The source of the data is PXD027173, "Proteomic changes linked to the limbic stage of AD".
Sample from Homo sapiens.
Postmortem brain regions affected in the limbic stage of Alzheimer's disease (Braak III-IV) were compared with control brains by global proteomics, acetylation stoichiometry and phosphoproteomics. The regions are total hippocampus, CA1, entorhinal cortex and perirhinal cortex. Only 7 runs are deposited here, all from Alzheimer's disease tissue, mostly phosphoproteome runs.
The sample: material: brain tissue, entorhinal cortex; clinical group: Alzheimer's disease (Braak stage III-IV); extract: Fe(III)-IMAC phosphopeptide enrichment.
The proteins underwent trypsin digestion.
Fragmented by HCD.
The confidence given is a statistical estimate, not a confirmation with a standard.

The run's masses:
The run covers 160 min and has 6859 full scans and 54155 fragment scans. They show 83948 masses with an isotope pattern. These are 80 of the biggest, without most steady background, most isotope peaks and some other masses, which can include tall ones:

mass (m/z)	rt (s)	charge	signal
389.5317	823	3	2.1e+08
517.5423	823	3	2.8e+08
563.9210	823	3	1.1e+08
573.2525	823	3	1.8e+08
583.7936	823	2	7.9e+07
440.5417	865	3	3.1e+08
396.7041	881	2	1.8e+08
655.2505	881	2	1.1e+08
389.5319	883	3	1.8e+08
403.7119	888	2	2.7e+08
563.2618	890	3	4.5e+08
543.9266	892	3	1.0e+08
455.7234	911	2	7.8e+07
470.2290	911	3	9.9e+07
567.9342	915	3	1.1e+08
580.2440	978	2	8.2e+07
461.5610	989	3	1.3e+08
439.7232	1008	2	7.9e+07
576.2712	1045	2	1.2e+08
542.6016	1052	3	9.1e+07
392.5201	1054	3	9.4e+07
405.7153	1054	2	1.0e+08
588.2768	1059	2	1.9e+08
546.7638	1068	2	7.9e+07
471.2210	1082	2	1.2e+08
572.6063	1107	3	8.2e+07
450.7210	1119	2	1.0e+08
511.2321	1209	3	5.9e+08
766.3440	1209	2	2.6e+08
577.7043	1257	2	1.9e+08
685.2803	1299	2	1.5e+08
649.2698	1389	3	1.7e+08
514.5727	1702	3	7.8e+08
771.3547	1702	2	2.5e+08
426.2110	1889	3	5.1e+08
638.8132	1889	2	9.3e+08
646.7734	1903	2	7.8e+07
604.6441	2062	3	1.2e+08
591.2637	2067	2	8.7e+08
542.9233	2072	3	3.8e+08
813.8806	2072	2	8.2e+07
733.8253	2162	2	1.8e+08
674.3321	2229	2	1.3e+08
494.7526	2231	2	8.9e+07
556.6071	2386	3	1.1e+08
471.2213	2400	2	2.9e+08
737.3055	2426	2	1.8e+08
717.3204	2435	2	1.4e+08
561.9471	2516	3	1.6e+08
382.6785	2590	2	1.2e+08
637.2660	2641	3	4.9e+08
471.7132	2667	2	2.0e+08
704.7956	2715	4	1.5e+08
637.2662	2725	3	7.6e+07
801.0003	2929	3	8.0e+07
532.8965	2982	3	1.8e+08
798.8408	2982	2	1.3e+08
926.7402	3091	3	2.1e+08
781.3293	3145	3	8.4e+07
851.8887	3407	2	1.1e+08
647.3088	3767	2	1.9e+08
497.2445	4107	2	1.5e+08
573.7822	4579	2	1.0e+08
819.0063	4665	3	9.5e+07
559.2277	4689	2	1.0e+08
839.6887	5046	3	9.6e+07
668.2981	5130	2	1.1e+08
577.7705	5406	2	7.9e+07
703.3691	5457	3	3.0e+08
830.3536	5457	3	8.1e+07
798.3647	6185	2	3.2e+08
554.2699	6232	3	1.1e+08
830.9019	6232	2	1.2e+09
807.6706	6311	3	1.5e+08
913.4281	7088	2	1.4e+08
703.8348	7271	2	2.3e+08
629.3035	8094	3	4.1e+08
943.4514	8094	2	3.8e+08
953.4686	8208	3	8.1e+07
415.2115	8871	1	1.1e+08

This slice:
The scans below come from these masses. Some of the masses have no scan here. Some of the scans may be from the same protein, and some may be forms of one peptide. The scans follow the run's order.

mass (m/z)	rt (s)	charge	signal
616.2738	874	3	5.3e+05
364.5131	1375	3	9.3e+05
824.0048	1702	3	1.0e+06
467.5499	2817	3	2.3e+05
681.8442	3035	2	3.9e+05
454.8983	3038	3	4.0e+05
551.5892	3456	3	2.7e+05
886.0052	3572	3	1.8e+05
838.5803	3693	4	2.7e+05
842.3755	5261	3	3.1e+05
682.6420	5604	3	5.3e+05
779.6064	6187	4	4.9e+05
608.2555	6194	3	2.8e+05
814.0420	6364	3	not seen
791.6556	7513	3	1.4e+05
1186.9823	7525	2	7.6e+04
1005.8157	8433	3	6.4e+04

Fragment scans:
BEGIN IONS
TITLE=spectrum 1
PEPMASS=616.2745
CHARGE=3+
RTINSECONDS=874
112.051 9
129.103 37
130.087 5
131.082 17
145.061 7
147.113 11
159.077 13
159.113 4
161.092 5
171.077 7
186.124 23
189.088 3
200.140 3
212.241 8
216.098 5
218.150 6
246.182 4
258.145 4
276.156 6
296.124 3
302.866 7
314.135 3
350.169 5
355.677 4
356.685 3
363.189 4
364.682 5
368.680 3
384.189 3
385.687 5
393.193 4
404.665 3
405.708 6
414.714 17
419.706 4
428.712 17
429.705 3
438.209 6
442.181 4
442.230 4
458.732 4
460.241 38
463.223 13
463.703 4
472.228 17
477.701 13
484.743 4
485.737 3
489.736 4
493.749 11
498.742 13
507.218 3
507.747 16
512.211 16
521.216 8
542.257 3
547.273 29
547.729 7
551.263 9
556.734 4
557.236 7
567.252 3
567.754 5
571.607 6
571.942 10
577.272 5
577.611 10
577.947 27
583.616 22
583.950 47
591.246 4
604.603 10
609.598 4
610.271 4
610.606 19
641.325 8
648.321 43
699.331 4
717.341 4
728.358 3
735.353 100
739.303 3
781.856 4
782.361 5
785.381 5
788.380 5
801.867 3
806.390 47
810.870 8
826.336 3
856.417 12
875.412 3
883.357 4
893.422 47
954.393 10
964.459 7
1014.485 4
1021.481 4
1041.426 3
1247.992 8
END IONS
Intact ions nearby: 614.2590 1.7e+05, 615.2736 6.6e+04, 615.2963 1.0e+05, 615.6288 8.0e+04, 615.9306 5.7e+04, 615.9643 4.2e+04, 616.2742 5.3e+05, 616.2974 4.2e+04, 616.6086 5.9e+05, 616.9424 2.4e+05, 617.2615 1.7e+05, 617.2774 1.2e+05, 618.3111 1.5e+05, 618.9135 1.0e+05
Sequence: KGS[+79.9663]KEESGASASTSPSEK
Confidence: near certain, 98%
Protein: OTU domain-containing protein 7A (OTUD7A, Q8TE49)
Assignments:
735.353	y7
806.390	y8
893.422	y9
648.321	y6
460.241	y4
129.103	y1-H2O
547.273	y5
186.124	b2
583.616	prec-H3PO4+++
428.712	b9-H3PO4++
472.228	b10-H3PO4++
131.082	internal AS-CO
512.211	b10-H2O++
507.747	b11-H3PO4++
159.077	internal AS
477.701	b9++
856.417	b9-H3PO4
147.113	y1
954.393	b9
551.263	b12-H3PO4++
521.216	b10++
810.870	y17-H3PO4++
641.325	b6-H3PO4
547.729	b11-H2O++
171.077	internal ST-H2O
145.061	internal SG
964.459	y10
276.156	y2
438.209	y9-H2O++
785.381	b8-H3PO4
364.682	b7-H3PO4++
130.087	y1-NH3
161.092	internal ST-CO
788.380	y8-H2O
216.098	internal SGA
782.361	y16-H3PO4++
883.357	b8
556.734	b11++
363.189	y3
591.246	b12-H2O++
442.181	b8++
442.230	y4-H2O
717.341	y7-H2O
1021.481	y11
258.145	y2-H2O
393.193	b8-H3PO4++
1014.485	b11-H3PO4
801.867	b17-H3PO4++
739.303	b6
728.358	b7-H3PO4
1041.426	b10
189.088	internal ST
875.412	y9-H2O
826.336	b7
404.665	b7-H2O++
296.124	internal PSE-H2O
314.135	internal PSE

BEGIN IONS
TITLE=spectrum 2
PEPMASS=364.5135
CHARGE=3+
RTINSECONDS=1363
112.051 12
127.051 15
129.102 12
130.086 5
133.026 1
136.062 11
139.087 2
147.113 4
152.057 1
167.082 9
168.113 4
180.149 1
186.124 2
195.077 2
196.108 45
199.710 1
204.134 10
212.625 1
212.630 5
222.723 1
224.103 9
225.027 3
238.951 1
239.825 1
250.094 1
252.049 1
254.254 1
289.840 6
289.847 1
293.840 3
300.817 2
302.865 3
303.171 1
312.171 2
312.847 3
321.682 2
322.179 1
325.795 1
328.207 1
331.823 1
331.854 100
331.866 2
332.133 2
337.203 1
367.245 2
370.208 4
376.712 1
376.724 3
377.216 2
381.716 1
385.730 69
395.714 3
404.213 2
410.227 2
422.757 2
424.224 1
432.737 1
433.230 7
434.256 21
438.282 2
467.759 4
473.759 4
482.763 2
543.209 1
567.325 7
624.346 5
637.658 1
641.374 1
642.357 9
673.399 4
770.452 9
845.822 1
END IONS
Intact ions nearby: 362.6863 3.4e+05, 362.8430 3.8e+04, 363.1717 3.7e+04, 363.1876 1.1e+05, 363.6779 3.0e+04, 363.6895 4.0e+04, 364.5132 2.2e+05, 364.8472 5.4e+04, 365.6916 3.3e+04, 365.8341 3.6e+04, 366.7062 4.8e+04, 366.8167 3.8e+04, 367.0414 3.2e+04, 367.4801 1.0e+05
Sequence: GS[+79.9663]PPLRAEGK
Confidence: near certain, 99%
Protein: Ganglioside-induced differentiation-associated protein 1 (GDAP1, Q8TB36)
Assignments:
331.854	prec-H3PO4+++
385.730	y7++
434.256	y8++
127.051	b2-H3PO4
129.102	y1-H2O
204.134	y2
224.103	b3-H3PO4
770.452	y7
567.325	internal PLRAE
289.840	y8+++
130.086	y1-NH3
624.346	internal PLRAEG
673.399	y6
147.113	y1
395.714	b8-H3PO4++
225.027	b2
376.724	y7-H2O++
377.216	y7-NH3++
186.124	y2-H2O
367.245	internal PLR
404.213	y4
438.282	internal PLRA
337.203	y6++
424.224	b9-H3PO4++

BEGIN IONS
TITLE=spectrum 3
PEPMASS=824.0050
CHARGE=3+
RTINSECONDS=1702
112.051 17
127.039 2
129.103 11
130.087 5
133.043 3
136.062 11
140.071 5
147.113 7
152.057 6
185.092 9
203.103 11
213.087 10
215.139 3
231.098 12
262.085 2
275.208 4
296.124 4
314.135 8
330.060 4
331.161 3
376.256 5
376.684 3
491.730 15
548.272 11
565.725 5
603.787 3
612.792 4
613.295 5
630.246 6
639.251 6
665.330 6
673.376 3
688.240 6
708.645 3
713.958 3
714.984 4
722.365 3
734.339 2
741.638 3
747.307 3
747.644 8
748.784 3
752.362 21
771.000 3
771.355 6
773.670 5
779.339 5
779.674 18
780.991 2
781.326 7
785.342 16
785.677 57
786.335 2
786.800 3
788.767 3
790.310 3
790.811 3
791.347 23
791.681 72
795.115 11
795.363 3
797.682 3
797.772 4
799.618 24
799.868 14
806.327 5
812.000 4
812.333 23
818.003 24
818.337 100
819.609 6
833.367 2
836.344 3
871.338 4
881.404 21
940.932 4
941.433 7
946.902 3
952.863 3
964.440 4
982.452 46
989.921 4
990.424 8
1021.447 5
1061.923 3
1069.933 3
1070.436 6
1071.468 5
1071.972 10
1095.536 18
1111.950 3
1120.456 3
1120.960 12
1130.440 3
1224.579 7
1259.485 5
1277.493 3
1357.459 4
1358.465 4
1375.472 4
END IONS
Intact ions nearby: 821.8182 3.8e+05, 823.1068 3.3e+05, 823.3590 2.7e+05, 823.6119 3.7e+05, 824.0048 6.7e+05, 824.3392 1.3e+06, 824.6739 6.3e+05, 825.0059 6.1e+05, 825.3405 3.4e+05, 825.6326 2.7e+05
Sequence: ETTC[+57.0215]SKES[+79.9663]NEELTESC[+57.0215]ETKK
Confidence: very likely, 95%
Protein: Kininogen-1 (KNG1, P01042)
Assignments:
818.337	prec-NH3+++
982.452	y8
818.003	prec-H2O+++
791.347	prec-H3PO4+++
752.362	y6
881.404	y7
1095.536	y9
491.730	y8++
231.098	b2
548.272	y9++
129.103	y1-H2O
203.103	a2
1071.972	y18-H3PO4++ iso1
213.087	b2-H2O
314.135	b3-H2O
990.424	y16++ iso1
147.113	y1
941.433	y16-H3PO4++ iso1
1224.579	y10
665.330	y5
1070.436	y17++ iso1
639.251	b11-H3PO4++
688.240	b11++
376.256	y3
613.295	y10++ iso1
1071.468	y18-H3PO4++
130.087	y1-NH3
1358.465	b11-H2O iso1
989.921	y16++
612.792	y10++
275.208	y2
1357.459	b11-H2O
1375.472	b11
964.440	y8-H2O
940.932	y16-H3PO4++
1120.456	y18++
133.043	immonium C(cam)
786.800	b13-NH3++
1069.933	y17++
1277.493	b11-H3PO4
603.787	y10-H2O++
376.684	y6++
1111.950	y18-NH3++
747.307	y18+++
836.344	b7
215.139	internal LT
262.085	internal TC[+57.0215]
734.339	y12++
833.367	y14-H3PO4++
780.991	y19+++

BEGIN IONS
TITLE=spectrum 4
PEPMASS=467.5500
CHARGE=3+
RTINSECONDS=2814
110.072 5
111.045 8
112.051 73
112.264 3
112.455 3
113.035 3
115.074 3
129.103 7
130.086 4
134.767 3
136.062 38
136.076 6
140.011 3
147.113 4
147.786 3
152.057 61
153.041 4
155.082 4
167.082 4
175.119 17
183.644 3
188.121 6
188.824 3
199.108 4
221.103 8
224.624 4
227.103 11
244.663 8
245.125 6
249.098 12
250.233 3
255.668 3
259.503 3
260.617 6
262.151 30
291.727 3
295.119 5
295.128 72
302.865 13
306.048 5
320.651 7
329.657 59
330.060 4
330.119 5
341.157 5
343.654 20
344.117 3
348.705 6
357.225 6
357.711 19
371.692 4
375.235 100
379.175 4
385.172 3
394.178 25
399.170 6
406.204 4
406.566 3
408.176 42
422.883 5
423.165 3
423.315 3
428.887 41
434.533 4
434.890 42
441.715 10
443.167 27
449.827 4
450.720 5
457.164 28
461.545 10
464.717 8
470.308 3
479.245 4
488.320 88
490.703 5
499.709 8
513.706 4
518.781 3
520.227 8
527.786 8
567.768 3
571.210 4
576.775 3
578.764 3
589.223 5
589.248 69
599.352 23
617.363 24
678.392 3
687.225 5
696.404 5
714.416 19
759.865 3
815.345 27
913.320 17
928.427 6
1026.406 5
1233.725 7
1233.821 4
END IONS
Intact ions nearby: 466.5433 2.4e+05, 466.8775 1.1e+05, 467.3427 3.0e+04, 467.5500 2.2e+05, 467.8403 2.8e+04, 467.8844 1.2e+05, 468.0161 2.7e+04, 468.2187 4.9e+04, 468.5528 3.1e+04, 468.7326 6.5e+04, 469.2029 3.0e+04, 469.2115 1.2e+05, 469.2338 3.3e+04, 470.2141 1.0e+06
Sequence: [-17.0265]-QHRDS[+79.9663]PEILSR
Confidence: near certain, 99%
Protein: Alsin (ALS2, Q96Q42)
Assignments:
375.235	y3
488.320	y4
295.128	b5-H3PO4++
589.248	b5-H3PO4
408.176	b7-H3PO4++
434.890	prec-H3PO4+++
262.151	y2
457.164	b7++
815.345	b7-H3PO4
617.363	y5
599.352	y5-H2O
343.654	b6-H3PO4++
357.711	y6++
714.416	y6
175.119	y1
913.320	b7
249.098	b2
227.103	internal PE
461.545	prec-H2O+++
464.717	b8-H3PO4++
221.103	a2
520.227	b4
527.786	y9-H3PO4++
244.663	y4++
348.705	y6-H2O++
357.225	y3-H2O
928.427	b8-H3PO4
245.125	y2-NH3
260.617	b4++
188.121	y3++
687.225	b5
696.404	y6-H2O
110.072	immonium H
1026.406	b8
513.706	b8++
199.108	internal PE-CO
576.775	y9++
344.117	b5++
567.768	y9-H2O++
470.308	y4-H2O

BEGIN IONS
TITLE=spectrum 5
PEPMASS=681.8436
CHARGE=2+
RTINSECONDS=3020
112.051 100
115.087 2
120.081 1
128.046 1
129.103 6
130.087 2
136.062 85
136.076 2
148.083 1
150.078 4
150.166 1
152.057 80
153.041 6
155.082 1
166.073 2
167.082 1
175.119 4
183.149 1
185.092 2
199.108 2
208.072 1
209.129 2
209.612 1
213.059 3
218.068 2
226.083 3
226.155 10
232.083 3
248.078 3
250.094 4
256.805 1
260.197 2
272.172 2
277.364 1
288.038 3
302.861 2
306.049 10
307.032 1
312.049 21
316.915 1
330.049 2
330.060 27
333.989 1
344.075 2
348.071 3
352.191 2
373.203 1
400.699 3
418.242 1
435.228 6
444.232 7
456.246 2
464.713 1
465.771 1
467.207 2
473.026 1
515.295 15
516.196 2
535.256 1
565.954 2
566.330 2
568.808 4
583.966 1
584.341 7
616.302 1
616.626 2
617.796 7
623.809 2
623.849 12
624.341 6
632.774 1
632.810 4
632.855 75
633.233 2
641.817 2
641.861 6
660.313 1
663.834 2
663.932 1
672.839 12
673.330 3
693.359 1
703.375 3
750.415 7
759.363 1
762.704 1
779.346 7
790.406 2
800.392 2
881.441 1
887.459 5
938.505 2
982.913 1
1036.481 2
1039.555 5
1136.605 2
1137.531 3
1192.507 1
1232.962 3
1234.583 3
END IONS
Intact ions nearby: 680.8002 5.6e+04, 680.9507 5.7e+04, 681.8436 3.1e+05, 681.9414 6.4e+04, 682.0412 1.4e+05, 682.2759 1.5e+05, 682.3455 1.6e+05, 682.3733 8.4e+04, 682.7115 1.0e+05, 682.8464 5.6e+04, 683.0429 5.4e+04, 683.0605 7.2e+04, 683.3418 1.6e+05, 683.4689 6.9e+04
Sequence: KPTGSLPS[+79.9663]PSGVR
Confidence: near certain, 99%
Protein: Echinoderm microtubule-associated protein-like 1 (EML1, O00423)
Assignments:
632.855	prec-H3PO4++
515.295	y5
672.839	prec-H2O++
226.155	b2
617.796	y12++
750.415	b8-H3PO4
584.341	b6
779.346	y7
1039.555	y11-H3PO4
175.119	y1
568.808	y12-H3PO4++
1137.531	y11
1234.583	y12
673.330	prec-NH3++
1136.605	y12-H3PO4
209.129	b2-NH3
456.246	internal PTGSL
1036.481	y10
566.330	b6-H2O
938.505	y10-H3PO4
464.713	b9-NH3++
418.242	y4

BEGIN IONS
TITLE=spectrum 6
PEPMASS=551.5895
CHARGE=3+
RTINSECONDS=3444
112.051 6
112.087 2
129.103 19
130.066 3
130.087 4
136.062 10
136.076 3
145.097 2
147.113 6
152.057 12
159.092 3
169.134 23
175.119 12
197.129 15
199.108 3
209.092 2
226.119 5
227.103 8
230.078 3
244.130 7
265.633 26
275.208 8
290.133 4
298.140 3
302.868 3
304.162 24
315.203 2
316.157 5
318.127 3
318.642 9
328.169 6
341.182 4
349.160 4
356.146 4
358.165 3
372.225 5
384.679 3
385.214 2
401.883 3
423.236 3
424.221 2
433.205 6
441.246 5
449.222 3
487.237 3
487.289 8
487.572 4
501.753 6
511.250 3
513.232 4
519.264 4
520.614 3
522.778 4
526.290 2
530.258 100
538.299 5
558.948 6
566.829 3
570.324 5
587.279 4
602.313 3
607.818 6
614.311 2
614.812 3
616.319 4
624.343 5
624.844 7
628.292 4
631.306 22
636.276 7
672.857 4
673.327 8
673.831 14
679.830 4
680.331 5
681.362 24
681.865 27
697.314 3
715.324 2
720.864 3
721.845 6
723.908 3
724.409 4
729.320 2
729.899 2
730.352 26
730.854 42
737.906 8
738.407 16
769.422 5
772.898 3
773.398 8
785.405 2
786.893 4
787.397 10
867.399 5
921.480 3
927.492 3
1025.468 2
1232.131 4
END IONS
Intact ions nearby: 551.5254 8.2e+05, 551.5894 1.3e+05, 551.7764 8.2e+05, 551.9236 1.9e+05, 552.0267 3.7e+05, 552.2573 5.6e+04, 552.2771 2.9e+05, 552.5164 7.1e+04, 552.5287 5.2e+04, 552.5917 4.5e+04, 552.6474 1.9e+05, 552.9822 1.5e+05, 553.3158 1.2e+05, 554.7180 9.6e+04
Sequence: PVMWNSAAQT[+79.9663]PDKK
Confidence: near certain, 99%
Protein: Raftlin-2 (RFTN2, Q52LD8)
Assignments:
169.134	a2
129.103	y1-H2O
197.129	b2
275.208	y2
487.289	y4
147.113	y1
328.169	b3
867.399	y7
372.225	y3-H2O
570.324	y5-H3PO4
680.331	y12-H3PO4++ iso1
769.422	y7-H3PO4
628.292	b5
130.087	y1-NH3
679.830	y12-H3PO4++
159.092	immonium W
927.492	y9-H3PO4
697.314	b6-H2O
614.812	y11-H3PO4++ iso1
614.311	y11-H3PO4++
715.324	b6
385.214	y7-H3PO4++
1025.468	y9

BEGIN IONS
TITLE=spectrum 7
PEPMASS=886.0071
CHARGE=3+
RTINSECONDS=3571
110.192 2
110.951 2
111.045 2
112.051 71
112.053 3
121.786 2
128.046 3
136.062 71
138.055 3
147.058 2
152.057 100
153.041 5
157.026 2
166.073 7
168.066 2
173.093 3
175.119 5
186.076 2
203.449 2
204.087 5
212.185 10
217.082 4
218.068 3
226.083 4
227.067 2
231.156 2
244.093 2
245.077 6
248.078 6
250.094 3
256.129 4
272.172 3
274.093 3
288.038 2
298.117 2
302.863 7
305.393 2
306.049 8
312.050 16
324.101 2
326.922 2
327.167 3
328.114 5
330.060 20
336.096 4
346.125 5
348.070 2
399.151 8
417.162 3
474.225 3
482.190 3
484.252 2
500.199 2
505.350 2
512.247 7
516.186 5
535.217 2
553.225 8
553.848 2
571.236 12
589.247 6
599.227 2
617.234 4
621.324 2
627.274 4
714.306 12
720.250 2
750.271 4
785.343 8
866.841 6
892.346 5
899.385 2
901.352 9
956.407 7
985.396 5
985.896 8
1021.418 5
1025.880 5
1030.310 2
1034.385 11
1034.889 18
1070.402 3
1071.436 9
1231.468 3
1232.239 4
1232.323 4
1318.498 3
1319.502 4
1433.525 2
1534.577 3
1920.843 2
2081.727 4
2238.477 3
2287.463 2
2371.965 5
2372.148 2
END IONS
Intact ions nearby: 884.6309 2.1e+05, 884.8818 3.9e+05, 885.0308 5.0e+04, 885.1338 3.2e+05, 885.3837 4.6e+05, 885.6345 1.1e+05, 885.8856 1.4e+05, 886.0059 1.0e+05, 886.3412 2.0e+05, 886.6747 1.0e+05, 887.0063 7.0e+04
Sequence: DETATAPAS[+79.9663]PTTDSC[+57.0215]DGNASDSSYR
Confidence: near certain, 99%
Protein: FYVE, RhoGEF and PH domain-containing protein 4 (FGD4, Q96M96)
Assignments:
1034.889	y19++ iso1
571.236	b6-H2O
714.306	y6
1034.385	y19++
1071.436	y10
901.352	y17-H3PO4++
785.343	y7
985.896	y19-H3PO4++ iso1
399.151	b4-H2O
956.407	y9
512.247	y4
245.077	b2
589.247	b6
866.841	y16++
985.396	y19-H3PO4++
328.114	b3-H2O
1025.880	y19-NH3++
346.125	b3
175.119	y1
217.082	a2
336.096	internal PAS[+79.9663]
1319.502	y12 iso1
627.274	y5
1318.498	y12
417.162	b4
1534.577	y14
1231.468	y11
899.385	y8
1433.525	y13
500.199	b5-H2O
227.067	b2-H2O

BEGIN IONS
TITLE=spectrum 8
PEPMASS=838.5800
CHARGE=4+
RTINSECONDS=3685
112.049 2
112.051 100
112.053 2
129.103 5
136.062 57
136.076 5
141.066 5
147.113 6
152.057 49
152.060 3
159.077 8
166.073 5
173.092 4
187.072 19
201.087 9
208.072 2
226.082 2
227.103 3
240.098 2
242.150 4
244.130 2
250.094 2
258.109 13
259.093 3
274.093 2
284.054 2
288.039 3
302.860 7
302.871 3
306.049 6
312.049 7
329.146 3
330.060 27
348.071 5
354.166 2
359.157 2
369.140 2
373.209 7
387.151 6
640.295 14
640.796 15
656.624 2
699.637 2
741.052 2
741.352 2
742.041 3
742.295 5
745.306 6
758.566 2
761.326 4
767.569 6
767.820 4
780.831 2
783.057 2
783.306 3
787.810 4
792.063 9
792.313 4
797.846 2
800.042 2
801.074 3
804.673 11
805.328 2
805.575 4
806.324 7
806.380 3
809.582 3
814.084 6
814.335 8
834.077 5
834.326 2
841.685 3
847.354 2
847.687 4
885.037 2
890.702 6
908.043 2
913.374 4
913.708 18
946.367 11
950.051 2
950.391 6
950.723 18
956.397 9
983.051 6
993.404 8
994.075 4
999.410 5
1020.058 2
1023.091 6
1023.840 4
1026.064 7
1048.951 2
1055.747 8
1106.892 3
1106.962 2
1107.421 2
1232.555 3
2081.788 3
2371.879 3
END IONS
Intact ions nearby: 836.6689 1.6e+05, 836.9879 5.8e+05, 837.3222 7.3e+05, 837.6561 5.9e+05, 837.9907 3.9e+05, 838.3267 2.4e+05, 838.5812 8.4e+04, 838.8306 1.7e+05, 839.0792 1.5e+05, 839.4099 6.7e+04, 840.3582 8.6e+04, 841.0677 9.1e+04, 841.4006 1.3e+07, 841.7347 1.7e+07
Sequence: not identified

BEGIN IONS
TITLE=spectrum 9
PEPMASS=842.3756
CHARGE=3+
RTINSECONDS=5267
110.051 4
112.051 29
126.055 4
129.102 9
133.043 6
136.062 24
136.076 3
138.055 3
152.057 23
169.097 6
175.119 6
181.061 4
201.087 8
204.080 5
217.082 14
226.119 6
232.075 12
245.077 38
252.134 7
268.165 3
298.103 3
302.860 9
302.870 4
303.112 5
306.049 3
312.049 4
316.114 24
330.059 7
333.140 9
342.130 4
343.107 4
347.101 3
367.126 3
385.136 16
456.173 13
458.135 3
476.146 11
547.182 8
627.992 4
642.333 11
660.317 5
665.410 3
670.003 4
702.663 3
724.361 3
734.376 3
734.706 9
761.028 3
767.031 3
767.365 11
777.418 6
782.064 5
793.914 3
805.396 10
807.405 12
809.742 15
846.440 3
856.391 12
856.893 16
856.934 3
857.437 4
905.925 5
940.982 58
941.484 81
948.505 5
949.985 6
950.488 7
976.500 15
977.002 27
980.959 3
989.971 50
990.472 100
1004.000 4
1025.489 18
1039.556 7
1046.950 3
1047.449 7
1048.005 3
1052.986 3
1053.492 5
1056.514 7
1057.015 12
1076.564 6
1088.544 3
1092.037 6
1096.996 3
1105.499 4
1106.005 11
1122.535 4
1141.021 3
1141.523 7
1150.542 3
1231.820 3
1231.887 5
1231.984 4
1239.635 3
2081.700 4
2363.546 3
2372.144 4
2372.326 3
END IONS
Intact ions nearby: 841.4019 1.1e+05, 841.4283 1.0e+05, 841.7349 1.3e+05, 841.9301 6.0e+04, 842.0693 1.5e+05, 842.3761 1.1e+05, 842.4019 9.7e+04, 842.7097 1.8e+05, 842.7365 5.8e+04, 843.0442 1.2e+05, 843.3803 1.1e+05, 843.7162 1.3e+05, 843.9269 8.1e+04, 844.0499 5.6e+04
Sequence: DEAC[+57.0215]APAVGALRPC[+57.0215]AT[+79.9663]YPQQNR
Confidence: very likely, 90%
Protein: OTU domain-containing protein 7A (OTUD7A, Q8TE49)
Assignments:
990.472	y17++ iso1
941.484	y17-H3PO4++ iso1
940.982	y17-H3PO4++
989.971	y17++
245.077	b2
977.002	y18-H3PO4++ iso1
316.114	b3
1025.489	y18++
856.893	y14++ iso1
976.500	y18-H3PO4++
217.082	a2
807.405	y14-H3PO4++
1057.015	y19-H3PO4++ iso1
856.391	y14++
476.146	b4
642.333	y5
805.396	y6
547.182	b5
1056.514	y19-H3PO4++
1141.523	y20++ iso1
175.119	y1
133.043	immonium C(cam)
1092.037	y20-H3PO4++
905.925	y15++
303.112	internal AC[+57.0215]A
1105.499	y19++
857.437	y15-H3PO4++ iso1
1141.021	y20++
298.103	b3-H2O
458.135	b4-H2O
980.959	y17-H2O++
856.934	y15-H3PO4++
136.076	immonium Y
268.165	internal PAV
1096.996	y19-NH3++

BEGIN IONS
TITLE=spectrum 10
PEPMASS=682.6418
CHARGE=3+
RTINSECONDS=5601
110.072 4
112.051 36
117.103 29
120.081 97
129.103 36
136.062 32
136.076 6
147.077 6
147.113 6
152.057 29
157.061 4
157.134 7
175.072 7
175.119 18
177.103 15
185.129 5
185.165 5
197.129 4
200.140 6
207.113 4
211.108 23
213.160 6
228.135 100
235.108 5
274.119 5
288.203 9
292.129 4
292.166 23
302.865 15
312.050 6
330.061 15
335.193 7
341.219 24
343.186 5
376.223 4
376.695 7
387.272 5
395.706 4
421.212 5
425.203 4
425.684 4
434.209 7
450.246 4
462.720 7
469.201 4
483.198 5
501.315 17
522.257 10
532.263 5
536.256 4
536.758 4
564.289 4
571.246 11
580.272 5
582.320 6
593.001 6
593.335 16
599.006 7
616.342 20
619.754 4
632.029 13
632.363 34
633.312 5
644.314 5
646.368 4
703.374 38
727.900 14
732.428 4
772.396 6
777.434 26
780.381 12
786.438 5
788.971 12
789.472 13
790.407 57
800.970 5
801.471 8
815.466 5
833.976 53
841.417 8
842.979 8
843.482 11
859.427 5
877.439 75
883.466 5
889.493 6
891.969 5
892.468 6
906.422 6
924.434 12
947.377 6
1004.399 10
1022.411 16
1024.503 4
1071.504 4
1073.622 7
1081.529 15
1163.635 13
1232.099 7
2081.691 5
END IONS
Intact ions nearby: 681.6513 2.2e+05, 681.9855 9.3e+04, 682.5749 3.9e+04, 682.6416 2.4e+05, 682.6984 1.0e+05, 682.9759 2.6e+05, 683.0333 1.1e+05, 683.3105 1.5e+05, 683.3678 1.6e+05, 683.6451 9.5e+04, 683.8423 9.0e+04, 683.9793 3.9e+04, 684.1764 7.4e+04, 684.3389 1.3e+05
Sequence: LAQHNS[+79.9663]FSGFSSSDNVLR
Confidence: near certain, 99%
Protein: Raftlin-2 (RFTN2, Q52LD8)
Assignments:
120.081	immonium F
877.439	y8
790.407	y7
703.374	y6
616.342	y5
175.119	y1
501.315	y4
1022.411	b9
1081.529	y10
780.381	b7-H3PO4
924.434	b9-H3PO4
1004.399	b9-H2O
288.203	y2
434.209	b8-H3PO4++
157.134	a2
462.720	b9-H3PO4++
947.377	b8-H2O
772.396	y7-H2O
483.198	b8++
274.119	internal FSG-H2O
859.427	y8-H2O
387.272	y3
185.129	b2
633.312	b6-H3PO4
343.186	y6-H2O++
532.263	y10-H2O++
450.246	b4
110.072	immonium H
1024.503	y9
1071.504	b10-H3PO4
536.758	b10-H3PO4++ iso1
292.129	internal FSG
619.754	b11-H2O++
564.289	b5
395.706	y7++
536.256	b10-H3PO4++

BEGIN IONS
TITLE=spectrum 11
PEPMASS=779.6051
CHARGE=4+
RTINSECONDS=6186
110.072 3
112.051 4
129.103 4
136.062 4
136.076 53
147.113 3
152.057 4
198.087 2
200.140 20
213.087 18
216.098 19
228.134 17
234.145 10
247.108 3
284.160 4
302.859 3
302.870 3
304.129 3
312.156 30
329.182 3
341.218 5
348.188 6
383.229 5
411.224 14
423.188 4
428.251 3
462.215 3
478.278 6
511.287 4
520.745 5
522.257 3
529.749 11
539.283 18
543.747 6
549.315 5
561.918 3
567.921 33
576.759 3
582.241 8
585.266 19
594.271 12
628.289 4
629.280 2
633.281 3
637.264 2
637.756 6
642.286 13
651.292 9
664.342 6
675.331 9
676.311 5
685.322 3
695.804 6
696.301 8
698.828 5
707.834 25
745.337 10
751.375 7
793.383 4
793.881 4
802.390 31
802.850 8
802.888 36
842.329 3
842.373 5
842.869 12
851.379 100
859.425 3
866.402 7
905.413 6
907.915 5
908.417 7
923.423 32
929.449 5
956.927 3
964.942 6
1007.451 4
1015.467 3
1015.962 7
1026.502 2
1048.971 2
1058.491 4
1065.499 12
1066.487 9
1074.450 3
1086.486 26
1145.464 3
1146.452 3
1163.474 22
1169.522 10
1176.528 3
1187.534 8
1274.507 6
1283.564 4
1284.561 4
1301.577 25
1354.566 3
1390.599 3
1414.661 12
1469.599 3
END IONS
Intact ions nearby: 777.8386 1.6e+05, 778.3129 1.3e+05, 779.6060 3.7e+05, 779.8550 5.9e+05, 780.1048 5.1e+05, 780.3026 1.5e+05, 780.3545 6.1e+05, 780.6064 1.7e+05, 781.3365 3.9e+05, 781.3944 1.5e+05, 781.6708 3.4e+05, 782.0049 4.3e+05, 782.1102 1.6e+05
Sequence: no peptide assigned

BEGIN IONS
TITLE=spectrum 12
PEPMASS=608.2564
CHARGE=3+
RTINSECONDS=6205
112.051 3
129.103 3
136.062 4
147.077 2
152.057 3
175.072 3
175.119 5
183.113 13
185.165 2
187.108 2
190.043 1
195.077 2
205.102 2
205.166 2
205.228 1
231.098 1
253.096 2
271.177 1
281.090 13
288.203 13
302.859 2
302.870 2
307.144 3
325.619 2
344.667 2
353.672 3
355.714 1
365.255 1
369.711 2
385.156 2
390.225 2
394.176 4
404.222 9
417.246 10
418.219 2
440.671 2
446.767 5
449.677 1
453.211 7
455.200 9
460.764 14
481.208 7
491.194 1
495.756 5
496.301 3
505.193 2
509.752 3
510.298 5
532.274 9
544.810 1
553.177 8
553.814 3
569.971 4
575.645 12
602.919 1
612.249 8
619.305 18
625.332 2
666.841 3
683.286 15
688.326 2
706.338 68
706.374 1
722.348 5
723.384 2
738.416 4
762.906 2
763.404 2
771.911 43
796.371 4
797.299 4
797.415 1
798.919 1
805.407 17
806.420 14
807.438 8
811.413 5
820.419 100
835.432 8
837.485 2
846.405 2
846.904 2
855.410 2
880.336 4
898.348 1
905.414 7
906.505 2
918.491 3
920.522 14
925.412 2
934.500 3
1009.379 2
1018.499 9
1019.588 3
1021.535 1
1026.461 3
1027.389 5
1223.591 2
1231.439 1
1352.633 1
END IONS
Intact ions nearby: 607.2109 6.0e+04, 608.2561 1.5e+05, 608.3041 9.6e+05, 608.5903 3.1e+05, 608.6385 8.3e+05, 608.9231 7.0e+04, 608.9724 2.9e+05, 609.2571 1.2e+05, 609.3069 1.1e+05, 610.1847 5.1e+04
Sequence: RDS[+79.9663]NPFTEIAMSSC[+57.0215]K
Confidence: very likely, 90%
Protein: Small conductance calcium-activated potassium channel protein 3 (KCNN3, Q9UGI6)
Assignments:
683.286	y6
455.200	b4-H3PO4
553.177	b4
612.249	y5
481.208	y4
1027.389	b8
796.371	y7
797.299	b6
394.176	y3
880.336	b7-H2O
307.144	y2
1026.461	y9
129.103	y1-H2O
1009.379	b8-H2O
325.619	b5++
440.671	b7-H2O++
925.412	y8
505.193	b8-H2O++
449.677	b7++
898.348	b7

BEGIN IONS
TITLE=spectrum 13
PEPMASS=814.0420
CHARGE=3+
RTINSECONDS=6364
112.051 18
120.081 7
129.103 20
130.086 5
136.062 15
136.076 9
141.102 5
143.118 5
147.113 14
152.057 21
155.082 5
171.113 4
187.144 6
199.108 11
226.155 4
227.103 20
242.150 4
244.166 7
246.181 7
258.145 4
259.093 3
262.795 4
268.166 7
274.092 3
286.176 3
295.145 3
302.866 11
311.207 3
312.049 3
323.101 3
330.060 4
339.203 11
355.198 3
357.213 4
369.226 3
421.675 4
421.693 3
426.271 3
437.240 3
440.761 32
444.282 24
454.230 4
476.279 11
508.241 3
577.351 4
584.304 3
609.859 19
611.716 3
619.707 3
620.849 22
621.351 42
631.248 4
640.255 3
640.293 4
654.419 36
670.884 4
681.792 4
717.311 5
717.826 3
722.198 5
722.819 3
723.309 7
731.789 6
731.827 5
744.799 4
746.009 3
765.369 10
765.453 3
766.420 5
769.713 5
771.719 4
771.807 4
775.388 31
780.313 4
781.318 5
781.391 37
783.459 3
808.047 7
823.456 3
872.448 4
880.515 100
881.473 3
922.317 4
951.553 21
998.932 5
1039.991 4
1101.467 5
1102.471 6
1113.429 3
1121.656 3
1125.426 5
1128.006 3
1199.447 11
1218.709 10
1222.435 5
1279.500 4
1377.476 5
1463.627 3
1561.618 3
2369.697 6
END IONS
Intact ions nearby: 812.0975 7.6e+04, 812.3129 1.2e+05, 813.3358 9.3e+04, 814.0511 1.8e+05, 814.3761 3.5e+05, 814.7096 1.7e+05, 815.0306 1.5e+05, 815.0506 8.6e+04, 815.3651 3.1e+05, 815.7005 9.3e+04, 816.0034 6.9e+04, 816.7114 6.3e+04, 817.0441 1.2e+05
Sequence: unknown

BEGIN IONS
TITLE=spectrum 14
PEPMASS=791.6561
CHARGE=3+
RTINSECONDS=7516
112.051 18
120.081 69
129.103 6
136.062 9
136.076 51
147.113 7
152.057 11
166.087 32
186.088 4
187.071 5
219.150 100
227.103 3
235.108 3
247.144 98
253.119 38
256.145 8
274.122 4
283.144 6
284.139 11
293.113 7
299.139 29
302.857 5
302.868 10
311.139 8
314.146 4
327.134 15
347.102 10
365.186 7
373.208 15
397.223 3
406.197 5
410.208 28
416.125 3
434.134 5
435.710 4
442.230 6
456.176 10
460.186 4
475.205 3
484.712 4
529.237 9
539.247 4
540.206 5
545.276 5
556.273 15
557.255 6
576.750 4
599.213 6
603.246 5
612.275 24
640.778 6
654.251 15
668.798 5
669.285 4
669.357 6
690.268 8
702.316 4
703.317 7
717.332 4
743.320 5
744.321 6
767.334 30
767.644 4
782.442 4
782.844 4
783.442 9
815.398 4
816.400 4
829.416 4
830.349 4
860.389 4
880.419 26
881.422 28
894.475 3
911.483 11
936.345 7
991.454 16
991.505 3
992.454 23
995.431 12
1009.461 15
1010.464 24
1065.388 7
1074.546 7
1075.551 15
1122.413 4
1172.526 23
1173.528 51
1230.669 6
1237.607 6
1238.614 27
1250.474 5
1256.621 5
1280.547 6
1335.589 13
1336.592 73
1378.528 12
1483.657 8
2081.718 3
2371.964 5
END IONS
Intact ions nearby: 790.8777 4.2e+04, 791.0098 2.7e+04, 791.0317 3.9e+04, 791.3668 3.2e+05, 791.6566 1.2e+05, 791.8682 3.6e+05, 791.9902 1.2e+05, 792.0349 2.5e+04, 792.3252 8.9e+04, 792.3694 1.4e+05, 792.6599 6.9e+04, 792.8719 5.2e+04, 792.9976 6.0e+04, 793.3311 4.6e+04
Sequence: RNEET[+79.9663]PEEGQQPWLC[+57.0215]GESF
Confidence: near certain, 99%
Protein: Ganglioside-induced differentiation-associated protein 1 (GDAP1, Q8TB36)
Assignments:
120.081	immonium F
253.119	y2
166.087	y1
612.275	b5-H3PO4
995.431	y8
1378.528	b11
529.237	b4
1065.388	b8
936.345	b7
1280.547	b11-H3PO4
640.778	b11-H3PO4++
599.213	y5
1250.474	b10
576.750	b10-H3PO4++
1122.413	b9
235.108	y2-H2O

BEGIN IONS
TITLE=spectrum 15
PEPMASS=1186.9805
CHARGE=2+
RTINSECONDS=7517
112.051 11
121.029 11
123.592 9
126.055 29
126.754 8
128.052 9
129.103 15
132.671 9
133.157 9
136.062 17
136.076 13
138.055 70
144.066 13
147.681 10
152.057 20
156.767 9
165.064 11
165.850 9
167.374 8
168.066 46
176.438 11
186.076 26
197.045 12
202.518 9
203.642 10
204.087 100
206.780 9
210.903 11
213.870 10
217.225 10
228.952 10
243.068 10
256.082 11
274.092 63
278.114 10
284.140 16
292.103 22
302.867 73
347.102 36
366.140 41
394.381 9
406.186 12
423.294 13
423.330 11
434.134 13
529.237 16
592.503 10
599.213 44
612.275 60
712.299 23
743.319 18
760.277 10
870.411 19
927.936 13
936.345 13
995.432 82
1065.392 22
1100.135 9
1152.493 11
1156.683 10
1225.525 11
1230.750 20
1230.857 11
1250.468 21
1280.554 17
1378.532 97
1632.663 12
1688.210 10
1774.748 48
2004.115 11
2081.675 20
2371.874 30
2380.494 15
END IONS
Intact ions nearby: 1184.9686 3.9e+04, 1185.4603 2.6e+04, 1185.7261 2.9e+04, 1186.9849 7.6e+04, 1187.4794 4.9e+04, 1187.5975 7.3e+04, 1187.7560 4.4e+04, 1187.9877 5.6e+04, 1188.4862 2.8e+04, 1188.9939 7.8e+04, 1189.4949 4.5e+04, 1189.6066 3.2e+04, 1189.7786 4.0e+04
The same neutral mass as scan 14, in a different charge state and at about the same time. Recurring here: that scan's b4, b7, b8, b10, b11, y5 and y8.
Sequence: RNEET[+79.9663]PEEGQQPWLC[+57.0215]GESF
Confidence: very likely, 90%
Protein: Ganglioside-induced differentiation-associated protein 1 (GDAP1, Q8TB36)
Assignments:
1378.532	b11
995.432	y8
612.275	b5-H3PO4
1774.748	b14
599.213	y5
347.102	internal C[+57.0215]GE
712.299	y6
1065.392	b8
1250.468	b10
743.319	internal PWLC[+57.0215]GE
1280.554	b11-H3PO4
529.237	b4
434.134	internal C[+57.0215]GES
936.345	b7
1152.493	b10-H3PO4

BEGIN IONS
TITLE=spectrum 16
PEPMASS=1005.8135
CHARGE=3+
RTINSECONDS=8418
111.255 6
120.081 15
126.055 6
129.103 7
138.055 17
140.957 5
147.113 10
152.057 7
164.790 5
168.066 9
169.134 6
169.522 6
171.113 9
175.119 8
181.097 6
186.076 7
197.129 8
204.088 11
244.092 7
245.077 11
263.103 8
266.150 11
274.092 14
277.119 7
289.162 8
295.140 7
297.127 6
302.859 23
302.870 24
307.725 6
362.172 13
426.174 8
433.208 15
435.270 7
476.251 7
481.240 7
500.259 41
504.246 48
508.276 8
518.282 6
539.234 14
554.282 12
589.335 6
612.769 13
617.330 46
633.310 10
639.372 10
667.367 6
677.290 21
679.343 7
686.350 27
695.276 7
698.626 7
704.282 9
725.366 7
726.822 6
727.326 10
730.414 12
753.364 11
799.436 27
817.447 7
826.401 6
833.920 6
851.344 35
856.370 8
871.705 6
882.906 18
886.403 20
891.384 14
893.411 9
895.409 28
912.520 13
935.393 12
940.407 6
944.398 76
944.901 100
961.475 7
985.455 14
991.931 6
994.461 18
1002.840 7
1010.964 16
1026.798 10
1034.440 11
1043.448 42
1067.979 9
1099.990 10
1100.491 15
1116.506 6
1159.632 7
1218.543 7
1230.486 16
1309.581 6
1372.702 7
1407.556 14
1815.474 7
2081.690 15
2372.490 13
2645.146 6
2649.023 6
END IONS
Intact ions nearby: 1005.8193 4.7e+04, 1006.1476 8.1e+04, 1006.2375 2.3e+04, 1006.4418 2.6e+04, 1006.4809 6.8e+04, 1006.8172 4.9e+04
Sequence: DFVAAIISIPTPPANTPDESQPSS[+79.9663]PGGGGR
Confidence: likely, 70%
Also possible: DFVAAIISIPTPPANTPDESQPS[+79.9663]SPGGGGR, long shot, 15%
The peaks do not settle the modification site.
Protein: A-type voltage-gated potassium channel KCND1 (KCND1, Q9NSA2)
Assignments under the best match:
944.901	y19++ iso1
944.398	y19++
504.246	b5
617.330	b6
1043.448	y21++
500.259	y6
851.344	y9
895.409	y19-H3PO4++
799.436	b8-H2O
994.461	y21-H3PO4++
433.208	b4
1100.491	y22++ iso1
120.081	immonium F
1407.556	y14
362.172	b3
912.520	b9-H2O
935.393	y19-H2O++
730.414	b7
245.077	internal DE
266.150	internal PPA
1034.440	y21-H2O++
753.364	y9-H3PO4
1099.990	y22++
171.113	internal VA
704.282	y14++
263.103	b2
175.119	y1
426.174	y9++
289.162	y3
481.240	internal PPANT
695.276	y14-H2O++
476.251	a5
817.447	b8
589.335	a6
1309.581	y14-H3PO4

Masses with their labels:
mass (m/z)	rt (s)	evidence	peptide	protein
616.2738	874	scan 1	KGS[+79.9663]KEESGASASTSPSEK	OTUD7A
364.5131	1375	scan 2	GS[+79.9663]PPLRAEGK	GDAP1
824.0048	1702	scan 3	ETTC[+57.0215]SKES[+79.9663]NEELTESC[+57.0215]ETKK	KNG1
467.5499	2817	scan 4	[-17.0265]-QHRDS[+79.9663]PEILSR	ALS2
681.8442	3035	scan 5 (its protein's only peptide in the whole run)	KPTGSLPS[+79.9663]PSGVR	EML1 (rests on one peptide)
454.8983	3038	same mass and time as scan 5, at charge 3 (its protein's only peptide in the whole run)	KPTGSLPS[+79.9663]PSGVR	EML1 (rests on one peptide)
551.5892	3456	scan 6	PVMWNSAAQT[+79.9663]PDKK	RFTN2
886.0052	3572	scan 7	DETATAPAS[+79.9663]PTTDSC[+57.0215]DGNASDSSYR	FGD4
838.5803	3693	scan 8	no label	-
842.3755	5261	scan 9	DEAC[+57.0215]APAVGALRPC[+57.0215]AT[+79.9663]YPQQNR	OTUD7A
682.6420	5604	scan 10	LAQHNS[+79.9663]FSGFSSSDNVLR	RFTN2
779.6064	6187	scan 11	no label	-
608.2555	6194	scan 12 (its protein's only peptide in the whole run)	RDS[+79.9663]NPFTEIAMSSC[+57.0215]K	KCNN3 (rests on one peptide)
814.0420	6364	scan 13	no label	-
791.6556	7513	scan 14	RNEET[+79.9663]PEEGQQPWLC[+57.0215]GESF	GDAP1
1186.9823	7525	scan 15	RNEET[+79.9663]PEEGQQPWLC[+57.0215]GESF	GDAP1
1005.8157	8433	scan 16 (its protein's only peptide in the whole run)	DFVAAIISIPTPPANTPDESQPSS[+79.9663]PGGGGR (site uncertain)	KCND1 (rests on one peptide)

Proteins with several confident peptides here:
- Scans 1 and 9: 2 peptides of OTU domain-containing protein 7A (OTUD7A, Q8TE49). These scans cover residues 569-586 and 781-802 of its 926 residues.
- Scans 2, 14 and 15: 2 peptides of Ganglioside-induced differentiation-associated protein 1 (GDAP1, Q8TB36). These scans cover residues 10-19 and 226-244 of its 358 residues.
- Scans 6 and 10: 2 peptides of Raftlin-2 (RFTN2, Q52LD8). These scans cover residues 400-413 and 465-482 of its 501 residues.